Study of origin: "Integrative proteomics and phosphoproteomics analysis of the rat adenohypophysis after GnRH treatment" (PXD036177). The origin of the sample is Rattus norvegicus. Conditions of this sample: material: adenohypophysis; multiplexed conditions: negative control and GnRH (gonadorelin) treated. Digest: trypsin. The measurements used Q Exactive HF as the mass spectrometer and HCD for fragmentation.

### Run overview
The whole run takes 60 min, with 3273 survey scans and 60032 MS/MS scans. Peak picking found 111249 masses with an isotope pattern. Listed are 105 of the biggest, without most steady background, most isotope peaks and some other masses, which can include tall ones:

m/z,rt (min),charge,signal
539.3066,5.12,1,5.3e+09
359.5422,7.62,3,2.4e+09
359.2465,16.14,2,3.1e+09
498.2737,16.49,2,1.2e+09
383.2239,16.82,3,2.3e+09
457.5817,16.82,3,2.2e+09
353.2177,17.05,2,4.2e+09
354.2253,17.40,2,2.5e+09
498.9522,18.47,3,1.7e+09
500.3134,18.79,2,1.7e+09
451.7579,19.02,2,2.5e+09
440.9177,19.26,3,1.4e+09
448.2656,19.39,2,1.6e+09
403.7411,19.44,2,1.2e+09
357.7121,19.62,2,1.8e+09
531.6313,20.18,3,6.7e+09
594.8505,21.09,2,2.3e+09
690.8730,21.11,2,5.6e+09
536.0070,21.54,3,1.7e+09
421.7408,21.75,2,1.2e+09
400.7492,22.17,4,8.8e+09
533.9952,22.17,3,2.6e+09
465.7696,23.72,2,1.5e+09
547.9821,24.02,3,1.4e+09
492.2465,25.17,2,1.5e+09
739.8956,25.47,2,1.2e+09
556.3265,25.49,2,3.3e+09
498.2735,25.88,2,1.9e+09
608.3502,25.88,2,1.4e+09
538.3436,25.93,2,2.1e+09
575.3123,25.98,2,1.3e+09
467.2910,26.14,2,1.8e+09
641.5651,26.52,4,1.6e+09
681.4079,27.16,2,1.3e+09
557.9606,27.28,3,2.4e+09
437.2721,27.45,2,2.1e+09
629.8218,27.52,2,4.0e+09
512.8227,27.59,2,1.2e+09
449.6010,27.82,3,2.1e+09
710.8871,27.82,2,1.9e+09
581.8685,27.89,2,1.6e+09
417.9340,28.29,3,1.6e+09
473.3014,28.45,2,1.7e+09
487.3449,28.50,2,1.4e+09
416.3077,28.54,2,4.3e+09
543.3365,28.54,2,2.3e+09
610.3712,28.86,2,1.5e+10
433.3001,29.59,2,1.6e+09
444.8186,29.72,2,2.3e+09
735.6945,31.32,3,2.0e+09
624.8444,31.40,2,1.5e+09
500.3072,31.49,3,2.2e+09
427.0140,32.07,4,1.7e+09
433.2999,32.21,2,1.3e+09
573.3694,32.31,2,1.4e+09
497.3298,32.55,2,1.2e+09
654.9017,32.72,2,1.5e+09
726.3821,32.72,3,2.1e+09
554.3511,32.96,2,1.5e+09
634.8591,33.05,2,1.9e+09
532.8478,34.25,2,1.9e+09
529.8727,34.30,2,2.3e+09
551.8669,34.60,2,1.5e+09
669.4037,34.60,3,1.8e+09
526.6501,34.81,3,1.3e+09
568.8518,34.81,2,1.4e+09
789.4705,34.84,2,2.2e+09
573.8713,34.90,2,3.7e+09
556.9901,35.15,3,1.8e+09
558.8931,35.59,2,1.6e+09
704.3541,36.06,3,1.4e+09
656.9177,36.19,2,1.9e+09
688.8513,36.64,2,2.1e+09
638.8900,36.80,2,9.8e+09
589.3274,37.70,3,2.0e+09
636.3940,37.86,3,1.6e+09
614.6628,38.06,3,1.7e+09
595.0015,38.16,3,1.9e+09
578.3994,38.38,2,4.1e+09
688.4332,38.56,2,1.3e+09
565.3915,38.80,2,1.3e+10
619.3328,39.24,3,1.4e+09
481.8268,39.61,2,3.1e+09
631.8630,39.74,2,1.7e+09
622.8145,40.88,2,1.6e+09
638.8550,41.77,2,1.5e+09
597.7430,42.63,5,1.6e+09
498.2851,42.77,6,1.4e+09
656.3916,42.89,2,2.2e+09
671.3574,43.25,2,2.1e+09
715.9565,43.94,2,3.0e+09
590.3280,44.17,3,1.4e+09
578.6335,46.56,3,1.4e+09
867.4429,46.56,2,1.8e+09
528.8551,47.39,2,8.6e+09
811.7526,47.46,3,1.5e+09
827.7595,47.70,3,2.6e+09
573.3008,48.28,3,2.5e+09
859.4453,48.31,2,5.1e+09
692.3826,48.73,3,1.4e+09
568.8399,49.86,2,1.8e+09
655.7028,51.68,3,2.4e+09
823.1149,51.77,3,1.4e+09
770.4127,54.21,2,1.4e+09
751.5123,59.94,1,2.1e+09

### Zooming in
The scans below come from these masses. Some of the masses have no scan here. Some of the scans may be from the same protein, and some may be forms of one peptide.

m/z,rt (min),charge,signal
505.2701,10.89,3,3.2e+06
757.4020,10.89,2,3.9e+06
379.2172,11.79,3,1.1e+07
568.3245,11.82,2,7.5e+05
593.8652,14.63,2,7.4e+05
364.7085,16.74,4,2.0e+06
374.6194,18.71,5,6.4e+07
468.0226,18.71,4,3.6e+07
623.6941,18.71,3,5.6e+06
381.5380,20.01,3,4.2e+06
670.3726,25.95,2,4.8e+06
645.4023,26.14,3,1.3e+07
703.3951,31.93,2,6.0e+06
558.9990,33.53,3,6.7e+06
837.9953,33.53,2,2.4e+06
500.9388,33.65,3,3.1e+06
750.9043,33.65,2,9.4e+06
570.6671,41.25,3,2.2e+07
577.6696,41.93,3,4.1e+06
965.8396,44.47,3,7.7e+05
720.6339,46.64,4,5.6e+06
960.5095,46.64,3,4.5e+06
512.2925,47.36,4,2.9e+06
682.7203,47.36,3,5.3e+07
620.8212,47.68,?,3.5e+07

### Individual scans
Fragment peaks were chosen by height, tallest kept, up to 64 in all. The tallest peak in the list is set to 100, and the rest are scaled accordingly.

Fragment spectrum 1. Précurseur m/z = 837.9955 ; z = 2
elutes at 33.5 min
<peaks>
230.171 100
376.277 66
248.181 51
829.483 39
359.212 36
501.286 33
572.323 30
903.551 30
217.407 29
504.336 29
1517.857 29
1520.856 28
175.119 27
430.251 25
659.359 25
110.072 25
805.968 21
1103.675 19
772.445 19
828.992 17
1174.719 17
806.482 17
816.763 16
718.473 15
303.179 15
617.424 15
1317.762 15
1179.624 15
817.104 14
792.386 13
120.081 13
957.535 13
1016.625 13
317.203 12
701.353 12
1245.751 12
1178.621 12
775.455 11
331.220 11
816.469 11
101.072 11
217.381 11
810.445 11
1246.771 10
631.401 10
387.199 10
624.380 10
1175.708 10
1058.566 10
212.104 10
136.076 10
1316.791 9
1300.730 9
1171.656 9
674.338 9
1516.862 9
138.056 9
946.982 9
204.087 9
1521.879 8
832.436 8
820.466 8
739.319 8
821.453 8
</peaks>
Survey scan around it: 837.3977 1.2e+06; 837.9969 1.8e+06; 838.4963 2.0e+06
Marked peaks:
immonium Q: 101.07
whole tag: 230.17
a1: 331.22
b1: 359.21
y1: 376.28
b2: 430.25
b3: 501.29
y2: 504.34
b4: 572.32
y3: 617.42
b5: 659.36
y4: 718.47
b6: 772.45
precursor-H2O++: 828.99
precursor-NH3++: 829.48
y6: 903.55
b8: 957.54
y7: 1016.63
b9: 1058.57
y8: 1103.68
b10: 1171.66
y9: 1174.72
y10: 1245.75
y11: 1316.79
Hits: {"[+229.1629]-EAAASLGQTLQK[+229.1629]": "99%"}
Source protein: Similar to SUN2 (Predicted), isoform CRA_a (Sun2, A6HST7)

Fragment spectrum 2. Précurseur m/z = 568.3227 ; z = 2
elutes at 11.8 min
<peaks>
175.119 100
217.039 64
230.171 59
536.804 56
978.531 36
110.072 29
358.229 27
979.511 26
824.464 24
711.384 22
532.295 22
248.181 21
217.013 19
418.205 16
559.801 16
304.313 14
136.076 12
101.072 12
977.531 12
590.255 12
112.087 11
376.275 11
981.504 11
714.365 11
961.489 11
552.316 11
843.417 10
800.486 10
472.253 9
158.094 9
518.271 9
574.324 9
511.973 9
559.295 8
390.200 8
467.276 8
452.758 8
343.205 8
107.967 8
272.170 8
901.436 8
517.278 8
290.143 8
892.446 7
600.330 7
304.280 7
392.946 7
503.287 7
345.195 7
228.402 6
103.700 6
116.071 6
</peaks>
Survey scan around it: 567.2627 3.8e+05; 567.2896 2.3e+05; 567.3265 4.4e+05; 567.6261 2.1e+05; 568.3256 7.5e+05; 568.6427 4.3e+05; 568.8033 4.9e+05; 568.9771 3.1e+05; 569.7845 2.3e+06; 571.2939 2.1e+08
Marked peaks:
immonium H: 110.07
immonium R-NH3: 112.09
y1-NH3: 158.09
y1: 175.12
whole tag: 230.17
b1: 390.20
b2: 503.29
b3: 574.32
b4: 711.38
b5: 824.46
Hits: {"[+229.1629]-C[+57.0215]IAHLHR": "95%"}
Source protein: SAFB-like transcription modulator (Sltm, A0A0G2K904)

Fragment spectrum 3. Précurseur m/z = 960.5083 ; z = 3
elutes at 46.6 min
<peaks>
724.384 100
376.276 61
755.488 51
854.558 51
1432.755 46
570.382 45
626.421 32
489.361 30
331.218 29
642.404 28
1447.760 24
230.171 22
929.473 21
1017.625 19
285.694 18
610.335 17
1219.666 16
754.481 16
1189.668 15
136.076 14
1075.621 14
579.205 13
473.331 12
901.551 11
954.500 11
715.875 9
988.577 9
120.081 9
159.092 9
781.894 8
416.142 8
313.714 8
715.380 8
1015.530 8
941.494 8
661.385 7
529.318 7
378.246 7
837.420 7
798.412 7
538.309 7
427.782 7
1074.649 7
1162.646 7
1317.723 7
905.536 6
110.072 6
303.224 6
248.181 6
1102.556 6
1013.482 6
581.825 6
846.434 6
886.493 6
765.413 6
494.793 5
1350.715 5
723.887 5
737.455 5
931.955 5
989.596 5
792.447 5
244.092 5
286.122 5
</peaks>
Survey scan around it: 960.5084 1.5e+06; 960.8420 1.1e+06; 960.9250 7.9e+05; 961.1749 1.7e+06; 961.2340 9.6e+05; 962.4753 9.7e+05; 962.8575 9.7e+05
Marked peaks:
immonium H: 110.07
immonium F: 120.08
immonium Y: 136.08
whole tag: 230.17
internal-DQ: 244.09
internal-PMG: 286.12
a1: 303.22
y3++: 313.71
b1: 331.22
y1: 376.28
internal-GDQD: 416.14
y2: 489.36
y6++: 494.79
b3: 529.32
y7++: 538.31
y8++: 581.83
y9++: 610.34
y3: 626.42
b4: 642.40
y11-H2O++: 715.38
y11-NH3++: 715.88
y11++: 724.38
y4-NH3: 737.46
y4: 754.48
b5: 755.49
y12++: 781.89
y13-NH3++: 837.42
b6: 854.56
y5: 901.55
y15++: 931.96
precursor-H2O+++: 954.50
y6: 988.58
y16++: 1013.48
b7: 1017.63
b8: 1074.65
y7: 1075.62
y8: 1162.65
b9: 1189.67
y9: 1219.67
b10: 1317.72
y10: 1350.72
b11: 1432.76
y11: 1447.76
Hits: {"[+229.1629]-TPTLIVYGDQDPMGSSSFQHLK[+229.1629]": "99%"}
Source protein: Putative protein-lysine deacylase ABHD14B (Abhd14b, Q6DGG1)

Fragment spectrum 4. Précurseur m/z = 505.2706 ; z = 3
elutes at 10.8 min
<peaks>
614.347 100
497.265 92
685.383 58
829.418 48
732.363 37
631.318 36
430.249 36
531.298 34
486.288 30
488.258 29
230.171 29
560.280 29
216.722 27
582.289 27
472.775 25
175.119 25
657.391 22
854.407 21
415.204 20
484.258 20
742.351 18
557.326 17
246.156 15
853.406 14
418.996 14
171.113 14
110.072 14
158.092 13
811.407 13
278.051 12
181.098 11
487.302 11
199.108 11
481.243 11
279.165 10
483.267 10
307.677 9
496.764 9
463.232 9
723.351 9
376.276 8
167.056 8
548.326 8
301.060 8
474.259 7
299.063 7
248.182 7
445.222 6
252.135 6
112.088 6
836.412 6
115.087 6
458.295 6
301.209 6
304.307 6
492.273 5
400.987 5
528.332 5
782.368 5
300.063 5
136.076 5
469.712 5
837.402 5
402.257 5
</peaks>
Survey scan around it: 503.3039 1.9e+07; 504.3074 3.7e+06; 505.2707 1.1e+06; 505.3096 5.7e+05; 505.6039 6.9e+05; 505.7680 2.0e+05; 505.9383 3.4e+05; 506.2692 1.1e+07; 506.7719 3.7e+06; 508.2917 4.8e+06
Marked peaks:
immonium R-NH3: 112.09
y1-NH3: 158.09
internal-PT-CO: 171.11
y1: 175.12
internal-PT-H2O: 181.10
internal-PT: 199.11
whole tag: 230.17
y2: 246.16
y4++: 252.14
a3: 458.30
b3: 486.29
b4: 557.33
y5: 560.28
b5: 614.35
y6: 631.32
a6: 657.39
b6: 685.38
y7: 732.36
y8-H2O: 811.41
y8: 829.42
Hits: {"[+229.1629]-GQAAGAPTAGQEAR": "99%"}
Source protein: POP1 homolog, ribonuclease P/MRP subunit (Pop1, D4AE75)

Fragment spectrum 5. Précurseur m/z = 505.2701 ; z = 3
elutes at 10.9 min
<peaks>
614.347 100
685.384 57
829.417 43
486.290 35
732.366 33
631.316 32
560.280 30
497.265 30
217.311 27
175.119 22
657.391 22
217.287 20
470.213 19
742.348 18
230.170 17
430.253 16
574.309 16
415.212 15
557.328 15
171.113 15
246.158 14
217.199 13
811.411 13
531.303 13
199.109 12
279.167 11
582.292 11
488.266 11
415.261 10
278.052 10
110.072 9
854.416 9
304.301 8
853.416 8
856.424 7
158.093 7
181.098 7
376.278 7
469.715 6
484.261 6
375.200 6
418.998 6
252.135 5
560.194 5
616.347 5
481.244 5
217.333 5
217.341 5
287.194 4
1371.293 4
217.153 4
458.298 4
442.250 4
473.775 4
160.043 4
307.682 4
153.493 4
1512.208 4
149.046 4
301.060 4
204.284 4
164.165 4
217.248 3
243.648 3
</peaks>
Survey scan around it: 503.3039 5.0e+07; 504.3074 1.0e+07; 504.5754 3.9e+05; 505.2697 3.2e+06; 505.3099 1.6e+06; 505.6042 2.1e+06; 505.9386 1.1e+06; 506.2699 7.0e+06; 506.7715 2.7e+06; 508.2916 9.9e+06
Same precursor as scan 4 and at about the same time. Shared peaks include scan 4's b6, y1, y2, y4++, y5, y6, y7 and y8.
Marked peaks:
y1-NH3: 158.09
internal-PT-CO: 171.11
y1: 175.12
internal-PT-H2O: 181.10
internal-PT: 199.11
whole tag: 230.17
y2: 246.16
y4++: 252.14
b1: 287.19
y3: 375.20
y8++: 415.21
a3: 458.30
b3: 486.29
b4: 557.33
y5: 560.28
b5: 614.35
y6: 631.32
a6: 657.39
b6: 685.38
y7: 732.37
y8-H2O: 811.41
y8: 829.42
Hits: {"[+229.1629]-GQAAGAPTAGQEAR": "99%"}
Source protein: POP1 homolog, ribonuclease P/MRP subunit (Pop1, D4AE75)

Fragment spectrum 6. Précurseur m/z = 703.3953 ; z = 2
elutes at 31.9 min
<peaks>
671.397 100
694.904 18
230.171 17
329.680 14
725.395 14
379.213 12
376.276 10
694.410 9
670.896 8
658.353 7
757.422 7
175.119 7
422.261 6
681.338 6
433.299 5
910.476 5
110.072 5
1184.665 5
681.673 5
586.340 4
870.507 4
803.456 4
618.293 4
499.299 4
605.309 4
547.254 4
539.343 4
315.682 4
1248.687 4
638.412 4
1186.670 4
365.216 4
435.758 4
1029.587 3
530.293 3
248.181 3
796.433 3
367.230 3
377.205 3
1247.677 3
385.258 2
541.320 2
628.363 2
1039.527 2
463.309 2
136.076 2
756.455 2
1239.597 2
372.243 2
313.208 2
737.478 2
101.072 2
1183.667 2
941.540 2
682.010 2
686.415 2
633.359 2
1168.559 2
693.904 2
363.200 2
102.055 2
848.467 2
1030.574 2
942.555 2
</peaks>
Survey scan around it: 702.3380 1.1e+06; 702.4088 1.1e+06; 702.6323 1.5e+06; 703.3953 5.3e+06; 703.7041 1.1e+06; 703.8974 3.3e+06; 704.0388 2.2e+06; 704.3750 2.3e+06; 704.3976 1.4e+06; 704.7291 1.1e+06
Marked peaks:
immonium E: 102.06
immonium Y: 136.08
whole tag: 230.17
y1: 376.28
b1: 377.21
y2: 539.34
y3: 638.41
precursor-CH4SO++: 671.40
y4: 737.48
b5-CH4SO: 803.46
y6: 1029.59
Hits: {"[+229.1629]-M[+15.9949]YEVVYK[+229.1629]": "90%"}
Source protein: Prenylcysteine oxidase 1 (Pcyox1, Q99ML5)

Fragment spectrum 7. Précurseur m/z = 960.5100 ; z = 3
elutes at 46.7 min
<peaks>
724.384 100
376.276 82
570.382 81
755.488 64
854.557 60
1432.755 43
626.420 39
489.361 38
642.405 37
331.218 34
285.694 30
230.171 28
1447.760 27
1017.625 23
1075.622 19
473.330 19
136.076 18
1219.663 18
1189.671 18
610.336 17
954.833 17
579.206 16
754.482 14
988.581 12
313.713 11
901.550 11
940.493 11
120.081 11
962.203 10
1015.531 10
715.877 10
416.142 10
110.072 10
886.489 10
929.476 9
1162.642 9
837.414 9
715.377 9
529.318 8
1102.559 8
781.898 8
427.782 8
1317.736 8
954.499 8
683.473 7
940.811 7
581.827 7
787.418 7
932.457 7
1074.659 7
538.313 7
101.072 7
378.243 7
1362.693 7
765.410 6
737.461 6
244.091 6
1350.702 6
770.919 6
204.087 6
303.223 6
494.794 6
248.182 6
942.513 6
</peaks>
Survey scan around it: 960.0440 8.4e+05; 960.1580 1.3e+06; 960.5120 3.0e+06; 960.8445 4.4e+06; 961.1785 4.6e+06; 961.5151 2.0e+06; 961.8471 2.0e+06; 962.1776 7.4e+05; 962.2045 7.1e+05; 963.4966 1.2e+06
Same precursor as scan 3 and at about the same time. Recurring here: that scan's y8, y8++, y9, y9++, y10, y11, y11++ and y12++.
Marked peaks:
immonium Q: 101.07
immonium H: 110.07
immonium F: 120.08
immonium Y: 136.08
whole tag: 230.17
internal-DQ: 244.09
a1: 303.22
y3++: 313.71
b1: 331.22
y1: 376.28
internal-GDQD: 416.14
y2: 489.36
y6++: 494.79
b3: 529.32
y7++: 538.31
y8++: 581.83
y9++: 610.34
y3: 626.42
b4: 642.41
y11-H2O++: 715.38
y11-NH3++: 715.88
y11++: 724.38
y4-NH3: 737.46
y4: 754.48
b5: 755.49
y12++: 781.90
y13-NH3++: 837.41
b6: 854.56
y5: 901.55
precursor-H2O+++: 954.50
precursor-NH3+++: 954.83
y6: 988.58
b7: 1017.63
y7: 1075.62
y8: 1162.64
b9: 1189.67
y9: 1219.66
b10: 1317.74
y10: 1350.70
b11: 1432.76
y11: 1447.76
Hits: {"[+229.1629]-TPTLIVYGDQDPMGSSSFQHLK[+229.1629]": "99%"}
Source protein: Putative protein-lysine deacylase ABHD14B (Abhd14b, Q6DGG1)

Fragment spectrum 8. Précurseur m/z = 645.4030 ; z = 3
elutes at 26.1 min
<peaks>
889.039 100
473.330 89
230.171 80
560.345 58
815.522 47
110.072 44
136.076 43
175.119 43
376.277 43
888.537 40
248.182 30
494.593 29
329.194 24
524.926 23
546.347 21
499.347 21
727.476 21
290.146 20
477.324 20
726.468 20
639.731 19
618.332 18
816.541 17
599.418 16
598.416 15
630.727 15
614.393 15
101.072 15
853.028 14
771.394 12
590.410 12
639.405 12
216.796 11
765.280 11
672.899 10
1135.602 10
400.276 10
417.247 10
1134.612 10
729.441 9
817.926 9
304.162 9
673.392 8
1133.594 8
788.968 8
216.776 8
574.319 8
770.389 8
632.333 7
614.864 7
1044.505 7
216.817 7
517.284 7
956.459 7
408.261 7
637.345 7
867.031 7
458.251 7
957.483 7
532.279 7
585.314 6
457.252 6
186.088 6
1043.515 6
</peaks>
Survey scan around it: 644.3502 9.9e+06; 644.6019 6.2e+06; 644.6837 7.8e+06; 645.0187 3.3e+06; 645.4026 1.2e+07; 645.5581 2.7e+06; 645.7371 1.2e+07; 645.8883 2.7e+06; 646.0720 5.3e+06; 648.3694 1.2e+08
Marked peaks:
immonium Q: 101.07
whole tag: 230.17
y1: 376.28
y5++: 408.26
y2: 477.32
b7++: 560.35
y3: 590.41
precursor-H2O+++: 639.41
precursor-NH3+++: 639.73
b9++: 672.90
b10++: 729.44
y5: 815.52
Hits: {"[+229.1629]-GTSVSTK[+229.1629]PQLTK[+229.1629]": "90%"}
Source protein: Replication factor C subunit 4 (Rfc4, F7FPS8)

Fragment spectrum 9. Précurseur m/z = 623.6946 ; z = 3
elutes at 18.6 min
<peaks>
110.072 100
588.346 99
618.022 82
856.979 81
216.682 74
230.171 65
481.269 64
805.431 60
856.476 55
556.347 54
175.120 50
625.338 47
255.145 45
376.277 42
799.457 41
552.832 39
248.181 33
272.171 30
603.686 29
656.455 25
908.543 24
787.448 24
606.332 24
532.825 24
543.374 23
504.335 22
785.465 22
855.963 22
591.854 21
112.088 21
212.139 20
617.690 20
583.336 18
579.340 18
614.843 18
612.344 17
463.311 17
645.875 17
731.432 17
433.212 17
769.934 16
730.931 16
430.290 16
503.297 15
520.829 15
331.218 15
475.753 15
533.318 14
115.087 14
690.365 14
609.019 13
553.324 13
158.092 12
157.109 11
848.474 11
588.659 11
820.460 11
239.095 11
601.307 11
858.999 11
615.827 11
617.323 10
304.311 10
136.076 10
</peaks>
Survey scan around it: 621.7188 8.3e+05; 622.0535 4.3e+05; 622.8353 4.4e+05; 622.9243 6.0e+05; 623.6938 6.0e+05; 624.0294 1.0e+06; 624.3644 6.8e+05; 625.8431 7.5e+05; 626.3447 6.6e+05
Marked peaks:
immonium H: 110.07
immonium R-NH3: 112.09
y1-H2O: 157.11
y1-NH3: 158.09
y1: 175.12
whole tag: 230.17
y2-NH3: 255.15
y2: 272.17
b1: 331.22
b2: 430.29
y8++: 481.27
b7++: 532.83
b3: 543.37
y5: 579.34
precursor-H2O+++: 617.69
precursor-NH3+++: 618.02
b9++: 645.88
b4: 656.46
y6-H2O: 690.37
b11++: 730.93
b11++ isotope: 731.43
y13++: 769.93
b12++: 799.46
y7: 805.43
b6: 908.54
Hits: {"[+229.1629]-TVILHDRPEVAHPR": "99%"}
Source protein: SAFB-like transcription modulator (Sltm, A0A0G2K904)

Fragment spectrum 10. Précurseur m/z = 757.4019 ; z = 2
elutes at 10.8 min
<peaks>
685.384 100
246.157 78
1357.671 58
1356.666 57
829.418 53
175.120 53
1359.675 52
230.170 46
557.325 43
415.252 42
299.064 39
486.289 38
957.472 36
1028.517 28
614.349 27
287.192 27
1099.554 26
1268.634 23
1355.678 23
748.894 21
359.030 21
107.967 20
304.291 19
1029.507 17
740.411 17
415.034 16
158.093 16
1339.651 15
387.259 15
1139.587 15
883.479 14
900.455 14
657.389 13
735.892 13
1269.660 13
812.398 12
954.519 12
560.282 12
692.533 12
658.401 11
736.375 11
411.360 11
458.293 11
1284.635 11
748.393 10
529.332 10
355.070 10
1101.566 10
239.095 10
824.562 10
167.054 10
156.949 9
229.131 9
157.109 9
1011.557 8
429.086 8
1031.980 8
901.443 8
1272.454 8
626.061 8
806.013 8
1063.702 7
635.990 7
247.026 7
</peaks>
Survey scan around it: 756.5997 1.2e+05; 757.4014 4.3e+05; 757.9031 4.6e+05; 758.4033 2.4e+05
The same neutral mass as scan 4, in a different charge state and at about the same time. Shared peaks include that scan's b3, b4, b5, b6, y1, y2, y5 and y8.
Marked peaks:
y1-H2O: 157.11
y1-NH3: 158.09
y1: 175.12
y2-NH3: 229.13
whole tag: 230.17
y2: 246.16
b1: 287.19
a2: 387.26
b2: 415.25
a3: 458.29
b3: 486.29
a4: 529.33
b4: 557.33
y5: 560.28
b5: 614.35
a6: 657.39
b6: 685.38
precursor-H2O++: 748.39
precursor-NH3++: 748.89
y8-NH3: 812.40
y8: 829.42
b8: 883.48
y9: 900.46
b9: 954.52
y10: 957.47
b10: 1011.56
y11: 1028.52
y12: 1099.55
b11: 1139.59
b12: 1268.63
Hits: {"[+229.1629]-GQAAGAPTAGQEAR": "99%"}
Source protein: POP1 homolog, ribonuclease P/MRP subunit (Pop1, D4AE75)

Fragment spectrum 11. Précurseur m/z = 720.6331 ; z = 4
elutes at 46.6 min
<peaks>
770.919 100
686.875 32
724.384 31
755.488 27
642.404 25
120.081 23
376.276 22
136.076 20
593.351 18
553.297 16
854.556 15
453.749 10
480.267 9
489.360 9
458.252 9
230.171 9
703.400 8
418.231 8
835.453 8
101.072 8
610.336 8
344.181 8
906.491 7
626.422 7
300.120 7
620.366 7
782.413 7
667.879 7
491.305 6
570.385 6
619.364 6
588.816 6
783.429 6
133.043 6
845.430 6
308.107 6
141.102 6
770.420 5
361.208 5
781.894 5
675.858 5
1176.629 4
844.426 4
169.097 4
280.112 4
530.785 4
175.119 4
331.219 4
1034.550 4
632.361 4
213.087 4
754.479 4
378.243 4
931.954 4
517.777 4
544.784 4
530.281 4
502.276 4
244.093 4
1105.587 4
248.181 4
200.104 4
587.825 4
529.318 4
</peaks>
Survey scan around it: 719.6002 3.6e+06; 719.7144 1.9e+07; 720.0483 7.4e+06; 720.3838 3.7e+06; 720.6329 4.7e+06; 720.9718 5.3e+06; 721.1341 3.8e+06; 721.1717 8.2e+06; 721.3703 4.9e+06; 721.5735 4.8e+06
The same neutral mass as scan 3, at another charge and at about the same time. Recurring here: that scan's y1, y2, y3, y4, y9++, y11++, y12++ and y15++.
Marked peaks:
immonium Q: 101.07
immonium F: 120.08
immonium Y: 136.08
whole tag: 230.17
b1: 331.22
y1: 376.28
y2: 489.36
b3: 529.32
y9++: 610.34
y3: 626.42
b4: 642.40
y10++: 675.86
y11++: 724.38
y4: 754.48
b5: 755.49
y12++: 781.89
b6: 854.56
y15++: 931.95
Hits: {"[+229.1629]-TPTLIVYGDQDPMGSSSFQHLK[+229.1629]": "99%"}
Source protein: Putative protein-lysine deacylase ABHD14B (Abhd14b, Q6DGG1)
Likely also present: [+229.1629]-YSIQNAQAAFC[+57.0215]FSETIPAPTGK[+229.1629]EEAQQR, 5+, precursor 720.97. Ions: y1 175.12, b2 480.27, y4 502.28, b3 593.35, b5 835.45, b6 906.49, b7 1034.55, b8 1105.59, b9 1176.63

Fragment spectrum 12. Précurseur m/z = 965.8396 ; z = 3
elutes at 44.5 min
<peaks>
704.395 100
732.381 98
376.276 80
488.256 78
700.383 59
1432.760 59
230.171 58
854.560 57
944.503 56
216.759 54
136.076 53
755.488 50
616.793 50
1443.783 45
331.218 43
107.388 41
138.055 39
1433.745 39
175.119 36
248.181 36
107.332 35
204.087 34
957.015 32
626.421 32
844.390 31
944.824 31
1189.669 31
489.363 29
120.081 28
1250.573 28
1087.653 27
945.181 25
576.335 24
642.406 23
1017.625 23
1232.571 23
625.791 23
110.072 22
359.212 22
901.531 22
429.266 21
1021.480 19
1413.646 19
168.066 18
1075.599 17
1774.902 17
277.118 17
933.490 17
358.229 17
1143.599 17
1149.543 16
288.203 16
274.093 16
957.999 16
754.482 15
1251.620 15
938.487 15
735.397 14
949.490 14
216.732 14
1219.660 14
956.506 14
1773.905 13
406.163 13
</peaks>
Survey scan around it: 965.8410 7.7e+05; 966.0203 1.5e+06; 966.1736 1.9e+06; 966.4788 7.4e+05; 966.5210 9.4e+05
Against scan 7, this peptide measures about 15.99 Da heavier. Shared peaks include that scan's b11, y1, y2, y3, y4, y5, y7 and y9. Moved by the same mass, divided by the ion's charge: scan 7's y11++ to 732.38.
Marked peaks:
immonium H: 110.07
immonium F: 120.08
immonium Y: 136.08
whole tag: 230.17
b1: 331.22
y1: 376.28
y2: 489.36
y3: 626.42
b4: 642.41
y11-CH4SO++: 700.38
y11++: 732.38
y4: 754.48
b5: 755.49
b6: 854.56
y5: 901.53
precursor-CH4SO+++: 944.50
b7: 1017.63
y16++: 1021.48
y7: 1075.60
b9: 1189.67
y9: 1219.66
b21-H2O++: 1251.62
b11: 1432.76
Hits: {"[+229.1629]-TPTLIVYGDQDPM[+15.9949]GSSSFQHLK[+229.1629]": "99%"}
Source protein: Putative protein-lysine deacylase ABHD14B (Abhd14b, Q6DGG1)

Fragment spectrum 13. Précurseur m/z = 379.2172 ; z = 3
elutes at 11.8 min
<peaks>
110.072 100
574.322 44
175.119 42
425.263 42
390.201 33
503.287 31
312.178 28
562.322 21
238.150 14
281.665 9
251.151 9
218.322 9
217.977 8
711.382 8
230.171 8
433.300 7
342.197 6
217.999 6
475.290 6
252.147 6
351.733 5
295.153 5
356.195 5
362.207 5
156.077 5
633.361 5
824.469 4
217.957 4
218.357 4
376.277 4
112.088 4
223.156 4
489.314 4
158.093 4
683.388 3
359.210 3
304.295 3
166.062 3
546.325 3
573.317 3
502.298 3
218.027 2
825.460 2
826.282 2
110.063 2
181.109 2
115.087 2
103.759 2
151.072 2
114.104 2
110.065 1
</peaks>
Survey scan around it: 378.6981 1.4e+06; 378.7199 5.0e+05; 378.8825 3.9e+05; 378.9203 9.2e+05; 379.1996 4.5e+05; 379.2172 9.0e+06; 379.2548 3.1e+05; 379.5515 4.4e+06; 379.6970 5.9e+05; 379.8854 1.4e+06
Same neutral mass as scan 2, at another charge and at about the same time. Shared peaks include that scan's b1, b2, b3, b4, b5 and y1.
Marked peaks:
immonium H: 110.07
immonium R-NH3: 112.09
y1-NH3: 158.09
y1: 175.12
internal-HL-CO: 223.16
whole tag: 230.17
internal-HL: 251.15
y4++: 281.67
y2-NH3: 295.15
y2: 312.18
b4++: 356.20
a1: 362.21
b1: 390.20
y3: 425.26
a2: 475.29
b2: 503.29
a3: 546.33
y4: 562.32
b3: 574.32
y5: 633.36
a4: 683.39
b4: 711.38
b5: 824.47
Hits: {"[+229.1629]-C[+57.0215]IAHLHR": "99%"}
Source protein: SAFB-like transcription modulator (Sltm, A0A0G2K904)

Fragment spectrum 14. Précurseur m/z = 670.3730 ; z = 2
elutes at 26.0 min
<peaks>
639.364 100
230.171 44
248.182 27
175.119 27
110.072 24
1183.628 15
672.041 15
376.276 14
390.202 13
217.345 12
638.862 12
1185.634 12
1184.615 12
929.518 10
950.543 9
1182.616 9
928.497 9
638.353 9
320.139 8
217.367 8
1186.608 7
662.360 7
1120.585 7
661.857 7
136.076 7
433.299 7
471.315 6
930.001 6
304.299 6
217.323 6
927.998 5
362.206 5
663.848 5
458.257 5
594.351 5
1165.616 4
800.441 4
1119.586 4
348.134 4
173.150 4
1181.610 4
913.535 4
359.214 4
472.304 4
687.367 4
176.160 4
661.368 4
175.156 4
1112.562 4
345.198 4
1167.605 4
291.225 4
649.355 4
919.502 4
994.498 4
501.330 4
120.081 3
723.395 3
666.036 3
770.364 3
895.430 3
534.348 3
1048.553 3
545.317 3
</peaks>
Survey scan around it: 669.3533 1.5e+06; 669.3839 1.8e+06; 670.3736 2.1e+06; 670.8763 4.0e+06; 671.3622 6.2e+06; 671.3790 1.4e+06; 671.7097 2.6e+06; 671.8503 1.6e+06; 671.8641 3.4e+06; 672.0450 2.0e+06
Marked peaks:
immonium H: 110.07
y1: 175.12
whole tag: 230.17
a1: 362.21
b1: 390.20
precursor-H2O++: 661.37
precursor-NH3++: 661.86
precursor-NH3++ isotope: 662.36
b4: 687.37
b5: 800.44
b6: 913.54
y8: 950.54
b8: 1165.62
Hits: {"[+229.1629]-C[+57.0215]PSIILHDR": "95%"}
Source protein: Prenylcysteine oxidase 1 (Pcyox1, Q99ML5)

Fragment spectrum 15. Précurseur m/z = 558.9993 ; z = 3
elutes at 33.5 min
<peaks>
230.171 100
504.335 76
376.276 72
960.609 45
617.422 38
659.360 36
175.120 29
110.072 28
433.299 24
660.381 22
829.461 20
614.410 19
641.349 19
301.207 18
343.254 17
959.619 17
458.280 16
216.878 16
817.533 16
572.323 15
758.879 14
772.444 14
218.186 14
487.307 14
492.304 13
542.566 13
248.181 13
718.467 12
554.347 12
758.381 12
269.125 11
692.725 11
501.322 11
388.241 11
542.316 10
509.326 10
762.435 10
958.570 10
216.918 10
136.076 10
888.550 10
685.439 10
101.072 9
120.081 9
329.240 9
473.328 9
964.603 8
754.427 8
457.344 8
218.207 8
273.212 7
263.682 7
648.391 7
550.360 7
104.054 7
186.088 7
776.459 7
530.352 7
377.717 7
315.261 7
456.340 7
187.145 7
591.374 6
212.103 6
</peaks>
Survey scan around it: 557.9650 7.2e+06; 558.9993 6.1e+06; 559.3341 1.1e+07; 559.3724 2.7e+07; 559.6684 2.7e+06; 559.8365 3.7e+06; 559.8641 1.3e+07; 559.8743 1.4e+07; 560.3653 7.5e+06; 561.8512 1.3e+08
The same neutral mass as scan 1, in a different charge state and at about the same time. Recurring here: that scan's b4, b5, b6, y1, y2, y3 and y4.
Marked peaks:
immonium Q: 101.07
whole tag: 230.17
y1: 376.28
y2-NH3: 487.31
y2: 504.34
b4: 572.32
y3: 617.42
b5-H2O: 641.35
b5: 659.36
y4: 718.47
b6-H2O: 754.43
b6: 772.44
b7: 829.46
Hits: {"[+229.1629]-EAAASLGQTLQK[+229.1629]": "99%"}
Source protein: Similar to SUN2 (Predicted), isoform CRA_a (Sun2, A6HST7)

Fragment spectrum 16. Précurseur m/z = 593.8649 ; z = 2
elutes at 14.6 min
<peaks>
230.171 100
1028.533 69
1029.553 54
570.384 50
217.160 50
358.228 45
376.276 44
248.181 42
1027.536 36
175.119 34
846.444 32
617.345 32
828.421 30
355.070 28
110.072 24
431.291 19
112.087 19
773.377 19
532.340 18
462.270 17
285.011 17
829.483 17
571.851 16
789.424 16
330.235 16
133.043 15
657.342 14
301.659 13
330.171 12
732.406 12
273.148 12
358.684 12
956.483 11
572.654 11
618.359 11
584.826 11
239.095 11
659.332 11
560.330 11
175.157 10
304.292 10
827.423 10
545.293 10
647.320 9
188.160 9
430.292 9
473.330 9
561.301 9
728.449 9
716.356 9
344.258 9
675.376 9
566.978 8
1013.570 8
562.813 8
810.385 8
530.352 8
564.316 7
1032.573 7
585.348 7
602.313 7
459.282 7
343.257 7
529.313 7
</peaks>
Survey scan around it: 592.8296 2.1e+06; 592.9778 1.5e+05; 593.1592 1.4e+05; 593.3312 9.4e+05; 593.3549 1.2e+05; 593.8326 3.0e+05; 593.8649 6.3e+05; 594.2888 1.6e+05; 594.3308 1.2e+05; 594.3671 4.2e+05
Marked peaks:
whole tag: 230.17
a1: 330.24
b1: 358.23
y1: 376.28
b2: 459.28
y2: 473.33
y3: 570.38
precursor-NH3++: 585.35
b4: 617.35
y5: 728.45
Hits: {"[+229.1629]-QTGTPPK[+229.1629]": "98%"}
Source protein: Prenylcysteine oxidase 1 (Pcyox1, Q99ML5)

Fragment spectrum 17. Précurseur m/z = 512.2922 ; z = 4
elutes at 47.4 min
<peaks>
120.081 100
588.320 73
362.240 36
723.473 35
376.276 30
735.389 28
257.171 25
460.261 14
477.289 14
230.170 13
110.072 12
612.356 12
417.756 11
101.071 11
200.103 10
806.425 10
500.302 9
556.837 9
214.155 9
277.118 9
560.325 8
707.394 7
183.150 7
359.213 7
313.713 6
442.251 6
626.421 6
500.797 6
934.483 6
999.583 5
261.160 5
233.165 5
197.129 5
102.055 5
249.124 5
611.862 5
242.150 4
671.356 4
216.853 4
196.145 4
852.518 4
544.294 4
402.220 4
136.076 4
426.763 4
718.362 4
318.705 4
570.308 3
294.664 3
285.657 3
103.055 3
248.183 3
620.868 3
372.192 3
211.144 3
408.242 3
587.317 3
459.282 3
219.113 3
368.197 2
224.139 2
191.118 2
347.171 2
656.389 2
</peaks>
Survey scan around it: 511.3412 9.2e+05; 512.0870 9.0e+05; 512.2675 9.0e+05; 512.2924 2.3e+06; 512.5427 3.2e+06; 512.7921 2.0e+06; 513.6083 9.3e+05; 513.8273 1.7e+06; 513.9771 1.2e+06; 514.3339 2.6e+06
Marked peaks:
immonium Q: 101.07
immonium E: 102.06
immonium H: 110.07
immonium F: 120.08
internal-PL-CO: 183.15
internal-FA-CO: 191.12
internal-AQ: 200.10
internal-PL: 211.14
internal-QI-CO: 214.16
internal-FA: 219.11
whole tag: 230.17
internal-IF-CO: 233.17
internal-QI: 242.15
internal-FE-CO: 249.12
y2++: 257.17
internal-IF: 261.16
internal-FE: 277.12
y3++: 313.71
internal-QFA: 347.17
b1: 359.21
y4++: 362.24
y1: 376.28
y5-H2O++: 417.76
y5++: 426.76
b2-H2O: 442.25
b2: 460.26
y7++: 556.84
a3: 560.33
b3-H2O: 570.31
b3: 588.32
y8-H2O++: 611.86
y8-NH3++: 612.36
y8++: 620.87
y3: 626.42
y9++: 656.39
a4: 707.39
b4-NH3: 718.36
y4: 723.47
b4: 735.39
b5: 806.43
y5: 852.52
b6: 934.48
y6: 999.58
Hits: {"[+229.1629]-ETQFAQIFEPLHK[+229.1629]": "99%"}
Source protein: Sister chromatid cohesion protein PDS5 homolog B (Pds5b, Q6TRW4)

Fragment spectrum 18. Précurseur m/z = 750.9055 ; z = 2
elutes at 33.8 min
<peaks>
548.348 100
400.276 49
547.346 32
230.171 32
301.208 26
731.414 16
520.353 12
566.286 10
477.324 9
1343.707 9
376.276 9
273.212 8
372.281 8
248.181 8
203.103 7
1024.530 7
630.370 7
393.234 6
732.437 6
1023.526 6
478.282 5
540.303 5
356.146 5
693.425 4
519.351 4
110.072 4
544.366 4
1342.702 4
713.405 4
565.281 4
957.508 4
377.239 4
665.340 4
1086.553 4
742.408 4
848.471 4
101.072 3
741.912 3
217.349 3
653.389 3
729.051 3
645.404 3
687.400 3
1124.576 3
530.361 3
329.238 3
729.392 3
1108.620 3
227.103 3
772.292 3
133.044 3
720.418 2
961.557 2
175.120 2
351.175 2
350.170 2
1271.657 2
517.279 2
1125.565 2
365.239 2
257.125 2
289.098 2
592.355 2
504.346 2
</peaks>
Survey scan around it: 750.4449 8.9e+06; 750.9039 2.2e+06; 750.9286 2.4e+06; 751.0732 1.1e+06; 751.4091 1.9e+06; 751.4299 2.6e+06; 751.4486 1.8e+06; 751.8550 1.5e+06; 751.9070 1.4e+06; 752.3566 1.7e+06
Marked peaks:
whole tag: 230.17
y1: 376.28
b1: 377.24
b2: 478.28
a3: 547.35
precursor-H2O++: 741.91
precursor-H2O++ isotope: 742.41
y6: 1023.53
y6 isotope: 1024.53
y7: 1124.58
Hits: {"[+229.1629]-FTPEEYEK[+229.1629]": "85%", "something unlisted": "15%"}
Source protein: Transmembrane protein 107 (Tmem107, D3ZFW5)

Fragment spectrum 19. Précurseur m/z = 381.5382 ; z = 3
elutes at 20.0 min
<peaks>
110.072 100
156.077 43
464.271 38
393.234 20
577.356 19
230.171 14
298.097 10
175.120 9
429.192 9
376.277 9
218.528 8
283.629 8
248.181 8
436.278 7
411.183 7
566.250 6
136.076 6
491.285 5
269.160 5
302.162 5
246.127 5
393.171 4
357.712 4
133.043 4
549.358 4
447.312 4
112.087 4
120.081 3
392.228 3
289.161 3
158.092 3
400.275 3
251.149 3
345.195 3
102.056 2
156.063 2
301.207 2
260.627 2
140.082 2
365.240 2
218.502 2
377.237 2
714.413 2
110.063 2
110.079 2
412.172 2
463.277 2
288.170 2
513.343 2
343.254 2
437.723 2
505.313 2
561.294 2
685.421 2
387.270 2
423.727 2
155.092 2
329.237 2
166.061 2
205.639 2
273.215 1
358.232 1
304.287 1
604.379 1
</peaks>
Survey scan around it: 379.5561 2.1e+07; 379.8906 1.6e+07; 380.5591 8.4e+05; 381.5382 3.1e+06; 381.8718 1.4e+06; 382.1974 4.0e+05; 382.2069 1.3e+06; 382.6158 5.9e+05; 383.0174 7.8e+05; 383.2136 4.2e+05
Marked peaks:
immonium H: 110.07
immonium C(cam): 133.04
immonium Y: 136.08
y1: 156.08
whole tag: 230.17
y2-H2O: 251.15
y2: 269.16
y4++: 283.63
internal-HC[+57.0215]: 298.10
b4++: 357.71
a1: 365.24
b1: 393.23
y3-H2O: 411.18
y3: 429.19
a2: 436.28
b5++: 437.72
b2: 464.27
a3: 549.36
y4: 566.25
b3: 577.36
b4: 714.41
Hits: {"[+229.1629]-YAIHC[+57.0215]IH": "99%"}
Source protein: Sister chromatid cohesion protein PDS5 homolog B (Pds5b, Q6TRW4)

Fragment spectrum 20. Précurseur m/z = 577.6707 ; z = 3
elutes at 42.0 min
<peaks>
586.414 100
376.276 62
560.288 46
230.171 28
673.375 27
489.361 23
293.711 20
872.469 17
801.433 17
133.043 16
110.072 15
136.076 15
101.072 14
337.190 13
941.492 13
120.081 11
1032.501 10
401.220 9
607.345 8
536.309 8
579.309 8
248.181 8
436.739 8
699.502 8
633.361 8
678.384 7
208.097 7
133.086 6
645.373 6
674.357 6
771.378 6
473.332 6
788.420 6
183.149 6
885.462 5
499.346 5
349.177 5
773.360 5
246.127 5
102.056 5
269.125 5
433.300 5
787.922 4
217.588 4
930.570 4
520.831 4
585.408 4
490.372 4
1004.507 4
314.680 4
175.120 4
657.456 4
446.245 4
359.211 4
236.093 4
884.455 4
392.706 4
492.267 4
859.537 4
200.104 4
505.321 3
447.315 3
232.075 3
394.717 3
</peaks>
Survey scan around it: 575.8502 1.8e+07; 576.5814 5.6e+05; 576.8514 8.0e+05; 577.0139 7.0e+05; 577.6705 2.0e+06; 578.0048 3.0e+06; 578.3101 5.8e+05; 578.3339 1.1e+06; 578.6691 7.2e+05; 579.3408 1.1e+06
Marked peaks:
immonium Q: 101.07
immonium E: 102.06
immonium C(cam): 133.04
internal-QA: 200.10
whole tag: 230.17
internal-AC[+57.0215]: 232.08
y3++: 293.71
b1: 359.21
y1: 376.28
b2: 446.25
y2: 489.36
b3: 560.29
y3: 586.41
b4: 673.38
y10-NH3++: 678.38
y4: 699.50
b5: 801.43
y5: 859.54
b6: 872.47
y6: 930.57
a7: 1004.51
b7: 1032.50
Hits: {"[+229.1629]-ESNIQAC[+57.0215]LPLK[+229.1629]": "99%"}
Source protein: Transmembrane protein 107 (Tmem107, D3ZFW5)

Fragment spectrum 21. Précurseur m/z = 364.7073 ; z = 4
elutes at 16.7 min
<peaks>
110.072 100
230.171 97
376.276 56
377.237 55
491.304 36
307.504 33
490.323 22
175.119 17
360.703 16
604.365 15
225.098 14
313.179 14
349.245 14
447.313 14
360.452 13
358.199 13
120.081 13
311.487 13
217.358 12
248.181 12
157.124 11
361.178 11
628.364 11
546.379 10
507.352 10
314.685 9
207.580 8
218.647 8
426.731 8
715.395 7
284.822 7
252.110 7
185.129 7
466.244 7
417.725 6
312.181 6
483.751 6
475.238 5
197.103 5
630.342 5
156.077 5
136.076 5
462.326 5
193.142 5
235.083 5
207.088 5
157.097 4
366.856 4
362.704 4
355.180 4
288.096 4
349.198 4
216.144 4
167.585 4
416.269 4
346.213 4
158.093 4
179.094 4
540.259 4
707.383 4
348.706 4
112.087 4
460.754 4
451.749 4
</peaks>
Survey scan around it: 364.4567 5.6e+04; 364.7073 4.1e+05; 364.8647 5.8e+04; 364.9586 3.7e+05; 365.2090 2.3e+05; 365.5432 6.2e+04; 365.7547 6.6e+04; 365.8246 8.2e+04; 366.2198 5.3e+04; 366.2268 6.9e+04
Marked peaks:
immonium H: 110.07
immonium F: 120.08
internal-HS-CO: 197.10
internal-HS-H2O: 207.09
internal-HS: 225.10
whole tag: 230.17
internal-NH: 252.11
y5+++: 284.82
y3++: 314.69
y4-H2O++: 349.20
a1: 349.25
y4++: 358.20
precursor-NH3++++: 360.45
precursor-NH3++++ isotope: 360.70
b4-NH3++: 362.70
y1: 376.28
b1: 377.24
y5-H2O++: 417.73
y5++: 426.73
a2: 462.33
y6-NH3++: 475.24
y6++: 483.75
b2: 490.32
y2: 491.30
b3: 604.37
y3: 628.36
y4: 715.40
Hits: {"[+229.1629]-FLNHSHDK[+229.1629]": "90%"}
Source protein: Beta 3-glucosyltransferase (B3glct, A0ABK0LW29)

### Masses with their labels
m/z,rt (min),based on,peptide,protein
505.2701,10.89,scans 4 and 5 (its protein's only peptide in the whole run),[+229.1629]-GQAAGAPTAGQEAR,Pop1 (rests on one peptide)
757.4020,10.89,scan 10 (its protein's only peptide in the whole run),[+229.1629]-GQAAGAPTAGQEAR,Pop1 (rests on one peptide)
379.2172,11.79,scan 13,[+229.1629]-C[+57.0215]IAHLHR,Sltm
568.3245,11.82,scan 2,[+229.1629]-C[+57.0215]IAHLHR,Sltm
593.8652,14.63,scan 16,[+229.1629]-QTGTPPK[+229.1629],Pcyox1
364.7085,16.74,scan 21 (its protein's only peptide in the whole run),[+229.1629]-FLNHSHDK[+229.1629],B3glct (rests on one peptide)
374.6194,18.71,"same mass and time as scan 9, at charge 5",[+229.1629]-TVILHDRPEVAHPR,Sltm
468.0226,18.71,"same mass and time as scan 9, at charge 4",[+229.1629]-TVILHDRPEVAHPR,Sltm
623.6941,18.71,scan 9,[+229.1629]-TVILHDRPEVAHPR,Sltm
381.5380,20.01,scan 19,[+229.1629]-YAIHC[+57.0215]IH,Pds5b
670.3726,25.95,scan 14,[+229.1629]-C[+57.0215]PSIILHDR,Pcyox1
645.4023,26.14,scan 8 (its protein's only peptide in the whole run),[+229.1629]-GTSVSTK[+229.1629]PQLTK[+229.1629],Rfc4 (rests on one peptide)
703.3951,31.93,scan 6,[+229.1629]-M[+15.9949]YEVVYK[+229.1629],Pcyox1
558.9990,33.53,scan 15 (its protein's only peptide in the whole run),[+229.1629]-EAAASLGQTLQK[+229.1629],Sun2 (rests on one peptide)
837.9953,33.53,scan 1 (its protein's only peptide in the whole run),[+229.1629]-EAAASLGQTLQK[+229.1629],Sun2 (rests on one peptide)
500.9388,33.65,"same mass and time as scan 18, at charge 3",[+229.1629]-FTPEEYEK[+229.1629],Tmem107
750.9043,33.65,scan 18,[+229.1629]-FTPEEYEK[+229.1629],Tmem107
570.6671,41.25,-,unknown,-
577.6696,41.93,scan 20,[+229.1629]-ESNIQAC[+57.0215]LPLK[+229.1629],Tmem107
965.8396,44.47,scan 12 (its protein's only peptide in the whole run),[+229.1629]-TPTLIVYGDQDPM[+15.9949]GSSSFQHLK[+229.1629],Abhd14b (rests on one peptide)
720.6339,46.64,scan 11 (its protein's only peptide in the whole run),[+229.1629]-TPTLIVYGDQDPMGSSSFQHLK[+229.1629],Abhd14b (rests on one peptide)
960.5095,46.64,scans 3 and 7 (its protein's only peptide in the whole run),[+229.1629]-TPTLIVYGDQDPMGSSSFQHLK[+229.1629],Abhd14b (rests on one peptide)
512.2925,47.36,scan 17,[+229.1629]-ETQFAQIFEPLHK[+229.1629],Pds5b
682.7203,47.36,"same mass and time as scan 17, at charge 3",[+229.1629]-ETQFAQIFEPLHK[+229.1629],Pds5b
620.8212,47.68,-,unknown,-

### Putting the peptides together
- Scans 2, 9 and 13: 2 peptides of SAFB-like transcription modulator (Sltm, A0A0G2K904). These scans cover residues 443-449 and 855-868 of its 1034 residues.
- Scans 6, 14 and 16: 3 peptides of Prenylcysteine oxidase 1 (Pcyox1, Q99ML5). These scans cover residues 284-297 and 444-452 of its 504 residues.
- Scans 17 and 19: 2 peptides of Sister chromatid cohesion protein PDS5 homolog B (Pds5b, Q6TRW4). These scans cover residues 728-734 and 741-753 of its 1447 residues.
- Scans 18 and 20: 2 peptides of Transmembrane protein 107 (Tmem107, D3ZFW5). These scans cover residues 30-48 of its 140 residues.